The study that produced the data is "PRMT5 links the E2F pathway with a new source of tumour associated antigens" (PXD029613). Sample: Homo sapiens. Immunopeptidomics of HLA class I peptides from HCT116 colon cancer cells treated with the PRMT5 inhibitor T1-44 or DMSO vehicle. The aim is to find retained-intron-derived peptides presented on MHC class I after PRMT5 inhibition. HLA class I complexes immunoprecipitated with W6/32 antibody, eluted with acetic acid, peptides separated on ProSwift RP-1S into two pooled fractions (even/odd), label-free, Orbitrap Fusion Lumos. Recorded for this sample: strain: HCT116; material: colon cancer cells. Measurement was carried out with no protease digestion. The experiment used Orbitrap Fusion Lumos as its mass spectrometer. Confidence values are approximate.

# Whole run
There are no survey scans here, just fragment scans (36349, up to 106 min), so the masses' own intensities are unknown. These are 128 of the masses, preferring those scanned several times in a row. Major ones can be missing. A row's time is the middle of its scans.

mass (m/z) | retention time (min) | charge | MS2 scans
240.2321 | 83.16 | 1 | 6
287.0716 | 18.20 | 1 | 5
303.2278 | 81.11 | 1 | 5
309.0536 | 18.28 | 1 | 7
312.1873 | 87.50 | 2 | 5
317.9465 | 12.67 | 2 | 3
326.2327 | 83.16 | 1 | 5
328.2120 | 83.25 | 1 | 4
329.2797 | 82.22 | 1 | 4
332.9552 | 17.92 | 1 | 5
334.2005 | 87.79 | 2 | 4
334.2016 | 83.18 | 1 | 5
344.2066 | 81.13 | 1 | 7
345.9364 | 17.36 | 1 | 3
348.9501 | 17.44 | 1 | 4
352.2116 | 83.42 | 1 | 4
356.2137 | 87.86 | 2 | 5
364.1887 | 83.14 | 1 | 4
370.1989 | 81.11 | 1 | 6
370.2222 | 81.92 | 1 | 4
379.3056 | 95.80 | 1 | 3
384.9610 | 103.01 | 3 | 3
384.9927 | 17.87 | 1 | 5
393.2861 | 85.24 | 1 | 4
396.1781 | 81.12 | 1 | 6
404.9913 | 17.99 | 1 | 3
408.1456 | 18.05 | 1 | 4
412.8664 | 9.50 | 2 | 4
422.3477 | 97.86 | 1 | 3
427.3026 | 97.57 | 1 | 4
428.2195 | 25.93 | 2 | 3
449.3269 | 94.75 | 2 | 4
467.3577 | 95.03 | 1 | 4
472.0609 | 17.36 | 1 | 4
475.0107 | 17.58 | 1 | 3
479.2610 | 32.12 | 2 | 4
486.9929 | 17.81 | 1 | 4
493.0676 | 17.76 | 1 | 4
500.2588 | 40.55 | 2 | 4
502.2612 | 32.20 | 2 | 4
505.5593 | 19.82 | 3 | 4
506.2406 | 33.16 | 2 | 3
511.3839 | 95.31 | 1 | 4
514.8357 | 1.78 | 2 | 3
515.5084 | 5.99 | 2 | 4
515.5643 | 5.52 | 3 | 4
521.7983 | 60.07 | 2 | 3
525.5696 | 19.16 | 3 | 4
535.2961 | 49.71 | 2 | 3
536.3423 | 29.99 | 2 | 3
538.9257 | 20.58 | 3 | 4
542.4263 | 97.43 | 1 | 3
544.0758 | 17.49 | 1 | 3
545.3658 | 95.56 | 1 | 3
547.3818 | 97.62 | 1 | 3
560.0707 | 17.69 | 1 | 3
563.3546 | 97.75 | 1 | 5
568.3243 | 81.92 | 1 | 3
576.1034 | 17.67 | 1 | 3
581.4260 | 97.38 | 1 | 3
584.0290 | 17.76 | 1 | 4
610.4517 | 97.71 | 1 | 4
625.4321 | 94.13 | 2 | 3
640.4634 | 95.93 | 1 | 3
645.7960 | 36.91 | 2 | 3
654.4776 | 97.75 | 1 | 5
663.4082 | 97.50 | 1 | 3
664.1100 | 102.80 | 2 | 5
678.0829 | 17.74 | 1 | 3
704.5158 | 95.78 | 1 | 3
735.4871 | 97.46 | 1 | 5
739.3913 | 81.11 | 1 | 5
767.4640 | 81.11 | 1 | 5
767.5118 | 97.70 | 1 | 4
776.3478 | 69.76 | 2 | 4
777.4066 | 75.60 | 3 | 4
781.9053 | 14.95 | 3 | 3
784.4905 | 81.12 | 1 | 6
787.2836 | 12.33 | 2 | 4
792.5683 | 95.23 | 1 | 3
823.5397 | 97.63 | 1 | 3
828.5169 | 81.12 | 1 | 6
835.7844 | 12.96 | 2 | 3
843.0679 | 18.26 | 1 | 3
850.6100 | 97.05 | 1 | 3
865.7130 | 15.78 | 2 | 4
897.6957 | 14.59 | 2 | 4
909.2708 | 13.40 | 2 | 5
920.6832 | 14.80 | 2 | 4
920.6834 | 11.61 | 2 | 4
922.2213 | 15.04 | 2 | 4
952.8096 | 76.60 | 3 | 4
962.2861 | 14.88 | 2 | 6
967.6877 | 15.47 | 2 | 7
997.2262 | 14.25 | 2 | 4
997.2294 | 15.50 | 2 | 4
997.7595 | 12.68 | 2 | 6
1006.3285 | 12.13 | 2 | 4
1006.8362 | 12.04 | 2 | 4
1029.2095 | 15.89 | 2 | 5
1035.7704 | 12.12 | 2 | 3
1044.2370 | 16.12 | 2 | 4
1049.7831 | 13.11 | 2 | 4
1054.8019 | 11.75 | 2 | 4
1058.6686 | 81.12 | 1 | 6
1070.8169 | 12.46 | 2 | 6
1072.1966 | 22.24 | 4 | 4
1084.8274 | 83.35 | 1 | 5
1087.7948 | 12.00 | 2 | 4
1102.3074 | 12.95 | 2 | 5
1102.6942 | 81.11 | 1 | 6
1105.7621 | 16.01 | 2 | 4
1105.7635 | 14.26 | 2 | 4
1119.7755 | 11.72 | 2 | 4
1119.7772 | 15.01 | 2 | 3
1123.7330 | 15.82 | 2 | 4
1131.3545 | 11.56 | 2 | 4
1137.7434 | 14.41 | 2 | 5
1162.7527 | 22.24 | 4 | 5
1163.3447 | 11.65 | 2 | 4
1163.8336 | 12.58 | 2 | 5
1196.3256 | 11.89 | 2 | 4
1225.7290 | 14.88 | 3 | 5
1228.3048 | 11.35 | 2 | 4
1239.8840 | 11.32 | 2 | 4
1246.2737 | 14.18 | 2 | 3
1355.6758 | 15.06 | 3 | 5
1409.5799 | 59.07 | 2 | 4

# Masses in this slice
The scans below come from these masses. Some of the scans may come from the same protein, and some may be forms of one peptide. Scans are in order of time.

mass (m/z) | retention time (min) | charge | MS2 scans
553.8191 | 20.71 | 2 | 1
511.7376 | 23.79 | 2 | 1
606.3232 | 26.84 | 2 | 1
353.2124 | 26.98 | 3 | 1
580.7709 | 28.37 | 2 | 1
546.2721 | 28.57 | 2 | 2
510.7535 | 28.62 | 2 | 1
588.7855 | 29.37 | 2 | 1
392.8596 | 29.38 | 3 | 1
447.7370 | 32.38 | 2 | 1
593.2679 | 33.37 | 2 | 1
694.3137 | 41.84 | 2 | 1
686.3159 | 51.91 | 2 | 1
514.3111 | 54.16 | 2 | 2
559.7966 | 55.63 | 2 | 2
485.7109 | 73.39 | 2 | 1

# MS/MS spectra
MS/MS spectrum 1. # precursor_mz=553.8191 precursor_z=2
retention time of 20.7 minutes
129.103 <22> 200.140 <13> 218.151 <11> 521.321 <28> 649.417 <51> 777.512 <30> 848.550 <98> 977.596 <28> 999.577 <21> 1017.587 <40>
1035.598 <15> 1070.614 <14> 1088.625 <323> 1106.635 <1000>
Peak assignments: {"1106.635": "prec", "848.550": "y7", "649.417": "y5", "1017.587": "b8", "777.512": "y6", "977.596": "y8", "521.321": "y4", "999.577": "b8-18", "200.140": "y2-18", "218.151": "y2"}
Possible identities:
1. EEAKKFRKA	99%
Protein: Actin nucleation-promoting factor WASL (WASL, O00401)

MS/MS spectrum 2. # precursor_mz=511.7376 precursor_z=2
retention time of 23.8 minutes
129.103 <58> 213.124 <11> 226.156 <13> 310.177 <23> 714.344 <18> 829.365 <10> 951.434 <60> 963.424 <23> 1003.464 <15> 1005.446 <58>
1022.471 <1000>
Peak assignments: {"1022.471": "prec", "829.365": "b7-17"}
Possible identities:
1. RETDRGMSA	60%
2. something unlisted	40%
Protein: Sorting and assembly machinery component 50 homolog (SAMM50, Q9Y512), if the peptide is right

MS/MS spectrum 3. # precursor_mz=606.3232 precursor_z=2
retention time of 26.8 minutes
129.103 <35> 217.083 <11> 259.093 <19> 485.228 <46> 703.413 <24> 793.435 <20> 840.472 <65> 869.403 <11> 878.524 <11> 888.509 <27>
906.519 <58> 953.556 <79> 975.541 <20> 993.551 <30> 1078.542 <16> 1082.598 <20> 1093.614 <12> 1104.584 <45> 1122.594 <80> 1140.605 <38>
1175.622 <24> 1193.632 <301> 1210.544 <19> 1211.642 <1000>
Peak assignments: {"1211.642": "prec", "1122.594": "b9", "953.556": "y8", "840.472": "y7", "906.519": "b7", "1104.584": "b9-18", "993.551": "b8", "888.509": "b7-18", "703.413": "y6", "975.541": "b8-18", "1082.598": "y9", "793.435": "b6", "259.093": "b2", "878.524": "a7"}
Possible identities:
1. EEIHRKLSEA	99%
Protein: COP9 signalosome complex subunit 1 (GPS1, Q13098)

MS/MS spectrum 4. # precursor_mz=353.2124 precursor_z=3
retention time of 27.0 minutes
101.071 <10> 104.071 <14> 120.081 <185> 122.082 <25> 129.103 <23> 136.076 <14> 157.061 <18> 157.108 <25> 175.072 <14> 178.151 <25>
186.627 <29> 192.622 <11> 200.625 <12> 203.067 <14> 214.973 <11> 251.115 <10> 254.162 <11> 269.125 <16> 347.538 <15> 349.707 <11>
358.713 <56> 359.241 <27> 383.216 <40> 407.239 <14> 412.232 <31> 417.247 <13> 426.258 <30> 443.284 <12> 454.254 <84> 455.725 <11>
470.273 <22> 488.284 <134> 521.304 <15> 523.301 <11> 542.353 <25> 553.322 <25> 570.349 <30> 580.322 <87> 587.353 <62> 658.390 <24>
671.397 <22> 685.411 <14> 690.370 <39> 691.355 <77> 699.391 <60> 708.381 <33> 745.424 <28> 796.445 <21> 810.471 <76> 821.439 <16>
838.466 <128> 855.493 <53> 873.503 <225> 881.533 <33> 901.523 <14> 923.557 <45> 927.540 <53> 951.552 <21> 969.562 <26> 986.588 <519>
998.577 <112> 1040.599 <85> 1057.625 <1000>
Peak assignments: {"1057.625": "prec", "488.284": "y4", "838.466": "b7-17", "454.254": "b4-17", "587.353": "y5", "699.391": "b6", "855.493": "b7", "383.216": "b3-17", "570.349": "b5", "745.424": "y7", "359.241": "y3", "157.108": "b2^2", "553.322": "b5-17", "542.353": "a5", "658.390": "y6", "470.273": "y4-18", "671.397": "a6", "951.552": "b8-17", "347.538": "prec-17^3", "901.523": "y8", "200.625": "b3^2"}
Possible identities:
1. RRSAVERLA	99%
Protein: Protein FAM110C (FAM110C, Q1W6H9)

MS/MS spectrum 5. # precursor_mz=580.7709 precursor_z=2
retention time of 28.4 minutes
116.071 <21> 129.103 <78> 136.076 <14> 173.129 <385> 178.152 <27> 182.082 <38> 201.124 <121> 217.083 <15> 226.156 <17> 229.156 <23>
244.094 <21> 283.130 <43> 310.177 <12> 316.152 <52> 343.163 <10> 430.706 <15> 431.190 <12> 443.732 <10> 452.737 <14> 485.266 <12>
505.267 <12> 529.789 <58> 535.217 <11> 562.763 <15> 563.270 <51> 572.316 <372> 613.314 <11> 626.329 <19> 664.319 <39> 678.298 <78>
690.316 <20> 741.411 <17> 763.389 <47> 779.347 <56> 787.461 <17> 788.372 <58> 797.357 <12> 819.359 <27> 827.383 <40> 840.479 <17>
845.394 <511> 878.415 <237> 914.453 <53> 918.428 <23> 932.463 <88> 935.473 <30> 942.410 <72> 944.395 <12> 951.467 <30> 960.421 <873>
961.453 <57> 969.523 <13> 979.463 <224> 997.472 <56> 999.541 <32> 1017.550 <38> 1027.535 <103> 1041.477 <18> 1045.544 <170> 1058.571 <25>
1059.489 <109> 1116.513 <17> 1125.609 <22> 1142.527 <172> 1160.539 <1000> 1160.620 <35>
Peak assignments: {"1160.539": "prec", "960.421": "y8", "845.394": "y7", "173.129": "a2", "878.415": "b8", "979.463": "b9", "201.124": "b2", "1059.489": "y9", "942.410": "y8-18", "788.372": "y6", "961.453": "b9-18", "316.152": "b3", "763.389": "b7", "283.130": "y2", "827.383": "y7-18", "182.082": "y1", "951.467": "a9", "626.329": "b6", "1041.477": "y9-18", "217.083": "DT internal", "430.706": "b8-18^2", "136.076": "imm Y", "535.217": "y4"}
Possible identities:
1. TVDGPRHDTY	99%
Protein: Transmembrane protein 168 (TMEM168, Q9H0V1)

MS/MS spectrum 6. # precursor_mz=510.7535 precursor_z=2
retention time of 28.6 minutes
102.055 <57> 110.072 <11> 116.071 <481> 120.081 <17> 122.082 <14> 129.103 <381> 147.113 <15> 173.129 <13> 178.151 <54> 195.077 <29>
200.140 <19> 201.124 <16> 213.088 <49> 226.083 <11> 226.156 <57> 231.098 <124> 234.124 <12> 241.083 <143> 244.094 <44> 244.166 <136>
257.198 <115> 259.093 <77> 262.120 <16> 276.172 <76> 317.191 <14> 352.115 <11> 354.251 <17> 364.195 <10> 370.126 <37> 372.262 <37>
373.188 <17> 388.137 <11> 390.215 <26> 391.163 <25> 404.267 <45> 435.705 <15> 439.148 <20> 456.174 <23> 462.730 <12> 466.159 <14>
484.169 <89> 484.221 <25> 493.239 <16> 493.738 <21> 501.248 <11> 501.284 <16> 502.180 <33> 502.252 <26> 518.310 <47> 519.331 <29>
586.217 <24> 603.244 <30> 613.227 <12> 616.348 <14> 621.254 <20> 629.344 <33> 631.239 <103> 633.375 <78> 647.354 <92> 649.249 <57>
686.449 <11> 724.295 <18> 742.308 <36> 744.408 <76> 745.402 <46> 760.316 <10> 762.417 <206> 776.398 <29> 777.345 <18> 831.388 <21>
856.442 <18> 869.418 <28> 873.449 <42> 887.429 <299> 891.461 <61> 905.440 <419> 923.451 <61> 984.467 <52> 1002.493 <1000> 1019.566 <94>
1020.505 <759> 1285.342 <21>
Peak assignments: {"1020.505": "prec", "116.071": "y1", "905.440": "b7", "887.429": "b7-18", "762.417": "y6", "241.083": "b2-18", "244.166": "y2", "231.098": "a2", "257.198": "KK internal", "631.239": "b5-18", "484.169": "b4-18", "633.375": "y5", "259.093": "b2", "744.408": "y6-18", "276.172": "FK internal", "891.461": "y7", "649.249": "b5", "226.156": "y2-18", "102.055": "a1", "518.310": "NFKK internal", "404.267": "FKK internal", "244.094": "EN internal", "873.449": "y7-18", "370.126": "b3-18", "372.262": "y3", "502.180": "b4", "519.331": "y4", "390.215": "NFK internal", "391.163": "ENF internal", "621.254": "a5", "777.345": "b6", "354.251": "y3-18", "120.081": "imm F", "262.120": "NF internal", "317.191": "y5^2", "616.348": "y5-17", "234.124": "NF-28 internal", "388.137": "b3", "226.083": "EN-18 internal", "760.316": "b6-17"}
Possible identities:
1. EEENFKKP	99%
Protein: Mortality factor 4-like protein 2 (MORF4L2, Q15014)

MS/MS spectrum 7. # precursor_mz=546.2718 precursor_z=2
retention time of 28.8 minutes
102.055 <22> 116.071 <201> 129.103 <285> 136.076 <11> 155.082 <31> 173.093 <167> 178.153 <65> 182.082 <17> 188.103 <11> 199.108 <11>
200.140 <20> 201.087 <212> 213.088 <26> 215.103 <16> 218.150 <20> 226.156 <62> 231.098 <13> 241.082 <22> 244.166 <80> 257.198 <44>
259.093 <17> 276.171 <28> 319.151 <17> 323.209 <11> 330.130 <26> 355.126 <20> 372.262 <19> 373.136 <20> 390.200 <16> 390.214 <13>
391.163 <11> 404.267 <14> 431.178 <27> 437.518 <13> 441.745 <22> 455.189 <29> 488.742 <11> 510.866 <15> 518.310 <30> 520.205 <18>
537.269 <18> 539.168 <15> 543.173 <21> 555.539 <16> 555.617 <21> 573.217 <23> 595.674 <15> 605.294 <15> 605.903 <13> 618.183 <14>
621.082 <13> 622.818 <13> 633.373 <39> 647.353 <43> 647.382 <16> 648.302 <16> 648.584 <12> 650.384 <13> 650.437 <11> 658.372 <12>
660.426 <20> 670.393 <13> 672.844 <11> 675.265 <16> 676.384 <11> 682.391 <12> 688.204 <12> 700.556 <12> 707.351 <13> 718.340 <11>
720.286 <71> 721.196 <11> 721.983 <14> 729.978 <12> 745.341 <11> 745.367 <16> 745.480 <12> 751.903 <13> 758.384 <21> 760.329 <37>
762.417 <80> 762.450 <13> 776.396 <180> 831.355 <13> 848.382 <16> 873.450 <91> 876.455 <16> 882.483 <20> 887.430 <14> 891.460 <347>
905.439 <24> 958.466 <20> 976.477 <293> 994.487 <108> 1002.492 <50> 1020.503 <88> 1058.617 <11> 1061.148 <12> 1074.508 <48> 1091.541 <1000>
Relative to scan 6, the neutral mass is about 71.04 Da heavier. Recurring here: scan 6's y1, y2, y3, y5, y6 and y7. Shifted by that mass: that scan's b2 to 330.130 (b3 here), b4 to 573.217 (b5 here), b5 to 720.286 (b6 here), b6 to 848.382 (b7 here), b7 to 976.477 (b8 here).
Peak assignments: {"1091.541": "prec", "891.460": "y7", "976.477": "b8", "201.087": "b2", "116.071": "y1", "173.093": "a2", "873.450": "y7-18", "1020.503": "y8", "244.166": "y2", "762.417": "y6", "720.286": "b6", "226.156": "y2-18", "1002.492": "y8-18", "633.373": "y5", "518.310": "NFKK internal", "330.130": "b3", "573.217": "b5", "102.055": "imm E", "355.126": "EEN-18 internal", "373.136": "EEN internal", "958.466": "b8-18", "372.262": "y3", "537.269": "prec-18^2", "520.205": "EENF internal", "848.382": "b7", "404.267": "FKK internal", "390.214": "NFK internal", "831.355": "b7-17", "391.163": "ENF internal", "488.742": "b8^2"}
Possible identities:
1. AEEENFKKP	99%
Protein: Mortality factor 4-like protein 2 (MORF4L2, Q15014)

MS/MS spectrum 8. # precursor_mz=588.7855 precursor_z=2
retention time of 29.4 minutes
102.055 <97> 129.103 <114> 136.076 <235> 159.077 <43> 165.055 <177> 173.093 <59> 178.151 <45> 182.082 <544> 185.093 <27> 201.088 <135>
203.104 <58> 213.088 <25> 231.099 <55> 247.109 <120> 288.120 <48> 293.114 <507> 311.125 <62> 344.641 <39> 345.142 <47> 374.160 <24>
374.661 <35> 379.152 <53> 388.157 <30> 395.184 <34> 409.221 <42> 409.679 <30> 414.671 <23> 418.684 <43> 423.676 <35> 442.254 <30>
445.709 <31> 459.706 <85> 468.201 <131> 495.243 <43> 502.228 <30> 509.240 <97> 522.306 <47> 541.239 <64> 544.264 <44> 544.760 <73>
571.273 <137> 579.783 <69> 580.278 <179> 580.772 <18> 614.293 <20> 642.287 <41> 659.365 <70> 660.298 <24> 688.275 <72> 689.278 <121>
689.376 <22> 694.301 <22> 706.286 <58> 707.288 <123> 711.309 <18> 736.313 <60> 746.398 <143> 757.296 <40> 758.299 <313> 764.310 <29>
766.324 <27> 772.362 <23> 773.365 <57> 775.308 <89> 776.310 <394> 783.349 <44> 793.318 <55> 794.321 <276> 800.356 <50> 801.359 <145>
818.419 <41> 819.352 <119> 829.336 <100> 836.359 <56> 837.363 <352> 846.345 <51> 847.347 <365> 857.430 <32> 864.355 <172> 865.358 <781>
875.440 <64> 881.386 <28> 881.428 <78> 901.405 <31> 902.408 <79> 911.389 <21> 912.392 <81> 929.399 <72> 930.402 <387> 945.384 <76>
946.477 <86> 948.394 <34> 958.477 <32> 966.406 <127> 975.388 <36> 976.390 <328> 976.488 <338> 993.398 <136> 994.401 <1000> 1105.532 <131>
Peak assignments: {"976.488": "y8", "136.076": "imm Y", "580.278": "prec-17^2", "746.398": "y6", "201.088": "b2", "1105.532": "y9", "102.055": "imm E", "544.760": "y9-17^2", "659.365": "y5", "579.783": "prec-18^2", "875.440": "y7", "173.093": "a2", "522.306": "y4", "544.264": "b9^2", "409.221": "y3", "958.477": "y8-18", "857.430": "y7-18"}
Possible identities:
1. AETESHIYRA	90%
Protein: Transmembrane reductase CYB561D2 (CYB561D2, O14569)
Probably co-isolated: ETDRGM[Oxidation]SAEY, 2+, precursor 587.74. Ions: y1 182.082, b2 231.099, y2 311.125, b4 502.228, b6 706.286, b7 793.318, b8 864.355, b9 993.398

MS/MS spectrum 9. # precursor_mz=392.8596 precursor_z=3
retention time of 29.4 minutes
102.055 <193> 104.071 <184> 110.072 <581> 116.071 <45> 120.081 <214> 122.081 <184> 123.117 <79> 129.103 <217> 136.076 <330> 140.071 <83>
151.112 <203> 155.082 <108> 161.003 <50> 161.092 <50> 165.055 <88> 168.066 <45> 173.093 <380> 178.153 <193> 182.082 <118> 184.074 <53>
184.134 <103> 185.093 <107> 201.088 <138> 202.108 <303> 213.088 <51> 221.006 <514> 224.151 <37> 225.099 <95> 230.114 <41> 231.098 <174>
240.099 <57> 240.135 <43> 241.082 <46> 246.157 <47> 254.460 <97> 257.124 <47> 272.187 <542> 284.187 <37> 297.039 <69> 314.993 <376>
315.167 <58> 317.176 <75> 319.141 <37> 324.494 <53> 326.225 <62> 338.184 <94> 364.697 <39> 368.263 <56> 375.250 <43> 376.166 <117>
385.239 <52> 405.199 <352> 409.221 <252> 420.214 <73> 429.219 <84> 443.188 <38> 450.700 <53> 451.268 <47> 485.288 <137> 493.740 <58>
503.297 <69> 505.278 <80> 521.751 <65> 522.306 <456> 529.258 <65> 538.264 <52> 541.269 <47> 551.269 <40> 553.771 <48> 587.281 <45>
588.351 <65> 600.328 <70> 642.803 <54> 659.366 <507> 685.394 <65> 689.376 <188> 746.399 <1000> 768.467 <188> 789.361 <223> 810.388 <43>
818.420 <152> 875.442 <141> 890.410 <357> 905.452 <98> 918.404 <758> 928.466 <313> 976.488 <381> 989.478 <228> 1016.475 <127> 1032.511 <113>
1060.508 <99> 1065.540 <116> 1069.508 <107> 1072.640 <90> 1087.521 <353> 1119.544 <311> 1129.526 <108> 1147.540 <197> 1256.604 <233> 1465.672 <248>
Same neutral mass as scan 8, at another charge and at about the same time. Recurring here: that scan's b2, y3, y4, y5, y6, y7 and y8.
Peak assignments: {"746.399": "y6", "110.072": "imm H", "659.366": "y5", "522.306": "y4", "976.488": "y8", "173.093": "a2", "1087.521": "b9", "136.076": "imm Y", "409.221": "y3", "102.055": "imm E", "875.442": "y7", "201.088": "b2", "1069.508": "b9-18", "338.184": "SHI internal", "429.219": "y7-18^2", "505.278": "y4-17", "246.157": "y2", "364.697": "y6-18^2"}
Possible identities:
1. AETESHIYRA	99%
Protein: Transmembrane reductase CYB561D2 (CYB561D2, O14569)

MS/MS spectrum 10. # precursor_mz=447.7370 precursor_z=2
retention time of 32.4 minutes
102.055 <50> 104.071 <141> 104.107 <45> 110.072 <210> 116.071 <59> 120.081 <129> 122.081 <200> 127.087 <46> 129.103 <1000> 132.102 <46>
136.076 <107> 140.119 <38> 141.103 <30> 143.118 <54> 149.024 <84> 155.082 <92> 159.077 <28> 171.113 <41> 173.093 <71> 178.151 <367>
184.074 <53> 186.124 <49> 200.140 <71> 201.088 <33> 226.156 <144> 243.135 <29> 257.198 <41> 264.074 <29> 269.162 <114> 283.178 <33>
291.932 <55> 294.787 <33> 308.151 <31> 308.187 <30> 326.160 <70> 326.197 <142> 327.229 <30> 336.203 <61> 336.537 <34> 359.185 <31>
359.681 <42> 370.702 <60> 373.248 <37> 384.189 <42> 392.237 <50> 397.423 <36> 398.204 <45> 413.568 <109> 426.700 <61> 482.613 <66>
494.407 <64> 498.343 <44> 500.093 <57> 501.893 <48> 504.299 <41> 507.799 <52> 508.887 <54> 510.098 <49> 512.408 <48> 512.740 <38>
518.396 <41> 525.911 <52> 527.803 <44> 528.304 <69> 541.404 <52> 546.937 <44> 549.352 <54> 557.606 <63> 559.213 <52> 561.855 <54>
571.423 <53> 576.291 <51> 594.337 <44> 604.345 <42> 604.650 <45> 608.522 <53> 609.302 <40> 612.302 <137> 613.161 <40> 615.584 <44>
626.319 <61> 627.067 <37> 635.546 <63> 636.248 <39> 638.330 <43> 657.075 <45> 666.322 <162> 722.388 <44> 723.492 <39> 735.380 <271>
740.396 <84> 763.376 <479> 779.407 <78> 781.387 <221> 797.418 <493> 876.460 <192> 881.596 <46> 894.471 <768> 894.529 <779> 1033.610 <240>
Peak assignments: {"894.471": "prec", "797.418": "y7", "763.376": "b7", "735.380": "a7", "110.072": "imm H", "612.302": "y5", "269.162": "y2", "155.082": "b2", "740.396": "y6", "779.407": "y7-18", "626.319": "b6", "370.702": "y6^2", "127.087": "a2", "132.102": "y1", "398.204": "b4", "722.388": "y6-18", "384.189": "y3", "283.178": "b3"}
Possible identities:
1. PGKDLDHI	99%
Protein: General vesicular transport factor p115 (USO1, O60763)

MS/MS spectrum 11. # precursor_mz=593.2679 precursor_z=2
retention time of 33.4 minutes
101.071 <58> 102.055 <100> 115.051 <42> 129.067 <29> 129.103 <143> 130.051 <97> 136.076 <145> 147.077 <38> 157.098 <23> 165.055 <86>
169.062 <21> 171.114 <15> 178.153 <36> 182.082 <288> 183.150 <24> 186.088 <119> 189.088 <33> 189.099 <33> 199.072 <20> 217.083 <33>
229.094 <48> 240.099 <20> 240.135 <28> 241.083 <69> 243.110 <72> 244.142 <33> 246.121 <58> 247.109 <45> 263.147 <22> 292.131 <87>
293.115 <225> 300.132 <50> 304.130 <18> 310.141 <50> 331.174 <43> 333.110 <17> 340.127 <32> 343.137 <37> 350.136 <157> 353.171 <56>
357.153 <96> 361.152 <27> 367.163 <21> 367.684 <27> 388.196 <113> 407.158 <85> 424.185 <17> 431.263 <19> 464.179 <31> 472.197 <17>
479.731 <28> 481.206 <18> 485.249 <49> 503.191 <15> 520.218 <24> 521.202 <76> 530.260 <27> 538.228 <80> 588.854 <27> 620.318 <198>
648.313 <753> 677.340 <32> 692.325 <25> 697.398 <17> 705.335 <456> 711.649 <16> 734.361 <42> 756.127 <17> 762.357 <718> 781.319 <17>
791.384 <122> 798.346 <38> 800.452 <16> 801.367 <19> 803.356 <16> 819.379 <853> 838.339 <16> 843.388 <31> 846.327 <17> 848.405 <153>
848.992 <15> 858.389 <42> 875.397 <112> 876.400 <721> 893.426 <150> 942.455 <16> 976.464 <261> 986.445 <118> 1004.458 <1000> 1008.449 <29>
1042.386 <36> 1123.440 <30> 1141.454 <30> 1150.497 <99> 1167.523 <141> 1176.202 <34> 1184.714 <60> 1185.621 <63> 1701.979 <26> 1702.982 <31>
Peak assignments: {"1004.458": "b11", "819.379": "b9", "648.313": "b6", "876.400": "b10", "762.357": "b8", "705.335": "b7", "182.082": "y1", "976.464": "a11", "293.115": "y2-17", "620.318": "a6", "350.136": "y3-17", "848.405": "a10", "136.076": "imm Y", "791.384": "a9", "186.088": "GQ internal", "986.445": "b11-18", "388.196": "b4", "292.131": "y2-18", "407.158": "y4-17", "538.228": "y6", "521.202": "y6-17", "243.110": "GGQ internal", "101.071": "imm Q", "353.171": "b7^2", "300.132": "GGGQ internal", "310.141": "y2", "485.249": "b5", "229.094": "GGGG internal", "331.174": "b3", "734.361": "a8", "115.051": "GG internal", "858.389": "b10-18", "798.346": "y8", "244.142": "b2", "677.340": "a7", "464.179": "y5-17", "367.163": "y3", "801.367": "b9-18", "481.206": "y5", "781.319": "y8-17", "424.185": "y4", "838.339": "y9-17"}
Possible identities:
1. RSSGPYGGGGQY	99%
Protein: Heterogeneous nuclear ribonucleoprotein A1 (HNRNPA1, P09651) (or a close relative)

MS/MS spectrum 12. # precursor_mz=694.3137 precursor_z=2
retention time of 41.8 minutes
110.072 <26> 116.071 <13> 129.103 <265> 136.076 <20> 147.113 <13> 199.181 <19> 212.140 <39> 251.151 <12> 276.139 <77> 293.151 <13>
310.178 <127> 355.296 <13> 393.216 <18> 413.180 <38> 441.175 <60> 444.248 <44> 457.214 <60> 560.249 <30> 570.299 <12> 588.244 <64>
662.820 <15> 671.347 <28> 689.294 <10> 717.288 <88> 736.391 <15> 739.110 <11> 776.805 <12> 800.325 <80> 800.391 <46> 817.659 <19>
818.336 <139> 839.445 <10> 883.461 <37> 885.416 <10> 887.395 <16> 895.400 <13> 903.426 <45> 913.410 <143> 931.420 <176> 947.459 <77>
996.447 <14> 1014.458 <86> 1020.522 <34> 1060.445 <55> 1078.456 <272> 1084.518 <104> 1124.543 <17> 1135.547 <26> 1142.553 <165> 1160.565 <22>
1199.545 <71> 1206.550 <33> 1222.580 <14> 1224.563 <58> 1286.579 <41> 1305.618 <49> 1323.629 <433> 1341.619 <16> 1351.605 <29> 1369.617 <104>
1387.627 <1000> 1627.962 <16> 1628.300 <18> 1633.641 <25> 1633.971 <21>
Peak assignments: {"1387.627": "prec", "1078.456": "b9", "931.420": "b8", "1142.553": "b10-64", "913.410": "b8-18", "818.336": "b7", "310.178": "y2", "1084.518": "y8", "717.288": "b6", "1014.458": "b9-64", "800.325": "b7-18", "947.459": "y7", "1199.545": "y9", "588.244": "b5", "457.214": "y3", "441.175": "b4", "1060.445": "b9-18", "800.391": "y6", "903.426": "a8", "1286.579": "y10", "413.180": "a4", "883.461": "y7-64", "1020.522": "y8-64", "1206.550": "b10", "560.249": "a5", "671.347": "y5", "1135.547": "y9-64", "110.072": "imm H", "136.076": "imm Y", "393.216": "y3-64", "736.391": "y6-64", "1222.580": "y10-64", "293.151": "y2-17", "570.299": "y4", "689.294": "a6"}
Possible identities:
1. TSDHFETIM[Oxidation]KY	99%
Protein: Bifunctional glutamate/proline--tRNA ligase (EPRS1, P07814)

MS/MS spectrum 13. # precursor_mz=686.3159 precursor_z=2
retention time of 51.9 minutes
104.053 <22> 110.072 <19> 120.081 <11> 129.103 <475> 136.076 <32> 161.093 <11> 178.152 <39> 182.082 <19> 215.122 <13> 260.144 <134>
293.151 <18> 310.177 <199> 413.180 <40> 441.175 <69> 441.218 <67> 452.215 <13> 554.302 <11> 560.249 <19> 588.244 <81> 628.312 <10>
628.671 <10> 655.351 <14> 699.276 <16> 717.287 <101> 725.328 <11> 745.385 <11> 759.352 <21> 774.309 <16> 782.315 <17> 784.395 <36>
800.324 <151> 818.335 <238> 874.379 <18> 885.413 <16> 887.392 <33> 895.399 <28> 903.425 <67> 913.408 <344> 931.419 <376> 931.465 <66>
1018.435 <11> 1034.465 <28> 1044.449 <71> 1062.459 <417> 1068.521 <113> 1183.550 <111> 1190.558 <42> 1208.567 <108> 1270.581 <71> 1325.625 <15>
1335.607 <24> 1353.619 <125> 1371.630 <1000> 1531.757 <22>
Against scan 12, this peptide measures about 16.00 Da lighter. Recurring here: that scan's b4, b5, b6, b7, b8 and y2. Shifted by that mass: that scan's b9 to 1062.459, b10 to 1190.558, y3 to 441.218, y4 to 554.302, y5 to 655.351.
Peak assignments: {"1371.630": "prec", "1062.459": "b9", "931.419": "b8", "913.408": "b8-18", "818.335": "b7", "310.177": "y2", "800.324": "b7-18", "260.144": "MK internal", "1068.521": "y8", "1183.550": "y9", "717.287": "b6", "588.244": "b5", "1270.581": "y10", "1044.449": "b9-18", "441.175": "b4", "441.218": "y3", "903.425": "a8", "931.465": "y7", "1190.558": "b10", "413.180": "a4", "784.395": "y6", "136.076": "imm Y", "1034.465": "a9", "104.053": "imm M", "560.249": "a5", "182.082": "y1", "110.072": "imm H", "293.151": "y2-17", "699.276": "b6-18", "655.351": "y5", "120.081": "imm F", "161.093": "a2", "554.302": "y4"}
Possible identities:
1. TSDHFETIMKY	99%
Protein: Bifunctional glutamate/proline--tRNA ligase (EPRS1, P07814)

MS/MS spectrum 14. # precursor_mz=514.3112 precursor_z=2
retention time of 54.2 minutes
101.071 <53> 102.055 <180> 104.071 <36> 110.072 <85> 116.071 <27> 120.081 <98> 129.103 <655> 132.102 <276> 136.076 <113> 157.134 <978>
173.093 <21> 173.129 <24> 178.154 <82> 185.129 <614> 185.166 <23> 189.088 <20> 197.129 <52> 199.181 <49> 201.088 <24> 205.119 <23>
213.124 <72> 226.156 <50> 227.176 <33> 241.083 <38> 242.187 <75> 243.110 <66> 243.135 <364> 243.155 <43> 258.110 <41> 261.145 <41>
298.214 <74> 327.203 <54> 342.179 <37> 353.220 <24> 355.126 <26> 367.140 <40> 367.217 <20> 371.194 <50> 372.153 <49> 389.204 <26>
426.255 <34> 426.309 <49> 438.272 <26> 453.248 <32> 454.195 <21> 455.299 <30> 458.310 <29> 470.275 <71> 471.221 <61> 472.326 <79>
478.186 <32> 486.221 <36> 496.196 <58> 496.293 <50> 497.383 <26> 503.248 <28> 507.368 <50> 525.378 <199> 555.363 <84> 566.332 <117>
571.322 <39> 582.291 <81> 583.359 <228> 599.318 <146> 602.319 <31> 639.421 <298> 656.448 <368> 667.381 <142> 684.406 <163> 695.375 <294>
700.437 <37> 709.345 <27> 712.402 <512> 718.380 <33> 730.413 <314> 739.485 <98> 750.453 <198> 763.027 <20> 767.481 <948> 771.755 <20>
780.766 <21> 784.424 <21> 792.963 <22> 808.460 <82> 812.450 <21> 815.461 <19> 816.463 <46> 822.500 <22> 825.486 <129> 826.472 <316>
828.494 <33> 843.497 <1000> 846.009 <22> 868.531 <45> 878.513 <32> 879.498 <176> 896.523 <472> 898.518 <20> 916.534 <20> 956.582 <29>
Peak assignments: {"843.497": "y7", "157.134": "a2", "767.481": "b7", "185.129": "b2", "712.402": "y6-18", "896.523": "b8", "243.135": "y2-18", "826.472": "y7-17", "730.413": "y6", "639.421": "b6", "132.102": "y1", "525.378": "b5", "750.453": "b7-17", "102.055": "imm E", "879.498": "b8-17", "825.486": "y7-18", "739.485": "a7", "242.187": "LK internal", "298.214": "b3", "470.275": "KVNQ internal", "243.110": "NQ internal", "471.221": "VNQE internal", "101.071": "imm Q", "507.368": "b5-18", "371.194": "y3-18", "372.153": "NQE internal", "426.309": "b4", "199.181": "LL-28 internal", "868.531": "a8", "261.145": "y2", "258.110": "QE internal", "342.179": "VNQ internal", "486.221": "y4-17", "227.176": "LL internal", "878.513": "b8-18", "602.319": "y5", "455.299": "LKVN internal", "956.582": "y8", "503.248": "y4", "497.383": "a5", "389.204": "y3"}
Possible identities:
1. ALLKVNQEL	99%
Protein: Sorting and assembly machinery component 50 homolog (SAMM50, Q9Y512)

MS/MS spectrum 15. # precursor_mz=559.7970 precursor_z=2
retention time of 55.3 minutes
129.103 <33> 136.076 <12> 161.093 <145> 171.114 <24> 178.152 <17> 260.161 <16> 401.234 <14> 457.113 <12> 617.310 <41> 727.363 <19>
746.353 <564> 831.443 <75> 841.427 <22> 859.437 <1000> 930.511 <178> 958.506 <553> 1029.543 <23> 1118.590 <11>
Peak assignments: {"859.437": "b7", "746.353": "b6", "958.506": "b8", "930.511": "a8", "161.093": "y2", "831.443": "y8", "617.310": "b5", "171.114": "VA internal", "1029.543": "b9", "841.427": "b7-18", "260.161": "y3", "401.234": "b3", "1118.590": "prec"}
Possible identities:
1. RMISEELVAA	99%
Protein: Leucine-rich repeat and WD repeat-containing protein 1 (LRWD1, Q9UFC0)

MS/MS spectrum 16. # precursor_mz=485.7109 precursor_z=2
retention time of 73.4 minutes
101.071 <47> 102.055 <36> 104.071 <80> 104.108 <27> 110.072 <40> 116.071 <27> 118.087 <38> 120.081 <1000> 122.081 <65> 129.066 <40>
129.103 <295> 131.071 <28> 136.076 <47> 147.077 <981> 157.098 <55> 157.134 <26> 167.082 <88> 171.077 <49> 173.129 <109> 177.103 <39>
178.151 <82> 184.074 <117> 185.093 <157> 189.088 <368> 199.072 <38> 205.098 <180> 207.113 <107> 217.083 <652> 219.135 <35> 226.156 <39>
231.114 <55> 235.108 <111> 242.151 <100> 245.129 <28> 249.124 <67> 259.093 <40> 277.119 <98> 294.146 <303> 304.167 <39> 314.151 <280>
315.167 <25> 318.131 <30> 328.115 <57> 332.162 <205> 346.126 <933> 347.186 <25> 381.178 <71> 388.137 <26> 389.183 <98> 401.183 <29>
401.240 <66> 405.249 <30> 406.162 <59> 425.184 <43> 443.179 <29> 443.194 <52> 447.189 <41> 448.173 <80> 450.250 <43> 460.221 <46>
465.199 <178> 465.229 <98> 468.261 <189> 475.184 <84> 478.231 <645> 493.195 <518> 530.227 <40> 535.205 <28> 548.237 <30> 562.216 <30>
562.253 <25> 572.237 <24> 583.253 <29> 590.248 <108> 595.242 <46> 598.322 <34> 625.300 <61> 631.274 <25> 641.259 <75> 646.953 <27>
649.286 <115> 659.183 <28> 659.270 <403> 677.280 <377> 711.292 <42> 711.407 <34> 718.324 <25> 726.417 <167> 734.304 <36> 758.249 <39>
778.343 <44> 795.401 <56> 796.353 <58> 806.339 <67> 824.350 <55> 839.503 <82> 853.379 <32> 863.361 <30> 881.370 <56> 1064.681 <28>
Peak assignments: {"120.081": "imm F", "147.077": "y2", "346.126": "b3", "217.083": "b2", "478.231": "y5", "493.195": "b4", "659.270": "b6-18", "677.280": "b6", "189.088": "a2", "294.146": "y3", "314.151": "FPS-18 internal", "332.162": "FPS internal", "205.098": "FG internal", "465.199": "a4", "185.093": "PS internal", "649.286": "a6", "235.108": "SF internal", "590.248": "b5", "207.113": "SF-28 internal", "277.119": "EF internal", "389.183": "PSFG internal", "167.082": "PS-18 internal", "475.184": "b4-18", "381.178": "y4", "806.339": "b7-18", "249.124": "EF-28 internal", "625.300": "y6", "406.162": "EEF internal", "796.353": "a7", "328.115": "b3-18", "881.370": "b8", "157.098": "PS-28 internal", "824.350": "b7", "460.221": "y5-18", "129.066": "y2-18", "259.093": "EE internal", "177.103": "FG-28 internal", "199.072": "b2-18", "102.055": "imm E", "853.379": "a8", "863.361": "b8-18", "318.131": "a3", "245.129": "FP internal", "562.253": "a5", "572.237": "b5-18"}
Possible identities:
1. SEEFPSFGA	99%
Protein: Vigilin (HDLBP, Q00341)

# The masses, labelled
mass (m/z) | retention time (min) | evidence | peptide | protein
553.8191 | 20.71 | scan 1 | EEAKKFRKA | WASL
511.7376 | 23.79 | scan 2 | RETDRGMSA (uncertain) | SAMM50, if the peptide is right
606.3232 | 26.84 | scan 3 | EEIHRKLSEA | GPS1
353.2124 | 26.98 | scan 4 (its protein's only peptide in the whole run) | RRSAVERLA | FAM110C (rests on one peptide)
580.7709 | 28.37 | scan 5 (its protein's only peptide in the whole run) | TVDGPRHDTY | TMEM168 (rests on one peptide)
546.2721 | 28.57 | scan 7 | AEEENFKKP | MORF4L2
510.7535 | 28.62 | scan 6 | EEENFKKP | MORF4L2
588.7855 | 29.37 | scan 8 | AETESHIYRA | CYB561D2
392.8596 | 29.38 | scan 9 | AETESHIYRA | CYB561D2
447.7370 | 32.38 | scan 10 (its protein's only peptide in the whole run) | PGKDLDHI | USO1 (rests on one peptide)
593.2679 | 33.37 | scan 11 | RSSGPYGGGGQY | HNRNPA1 (or a close relative)
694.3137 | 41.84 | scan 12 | TSDHFETIM[Oxidation]KY | EPRS1
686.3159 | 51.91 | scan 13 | TSDHFETIMKY | EPRS1
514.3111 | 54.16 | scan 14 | ALLKVNQEL | SAMM50
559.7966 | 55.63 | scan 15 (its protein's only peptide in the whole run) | RMISEELVAA | LRWD1 (rests on one peptide)
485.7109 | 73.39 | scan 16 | SEEFPSFGA | HDLBP

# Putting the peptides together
- Scans 6 and 7: 2 peptides of Mortality factor 4-like protein 2 (MORF4L2, Q15014). These scans cover residues 16-24 of its 288 residues.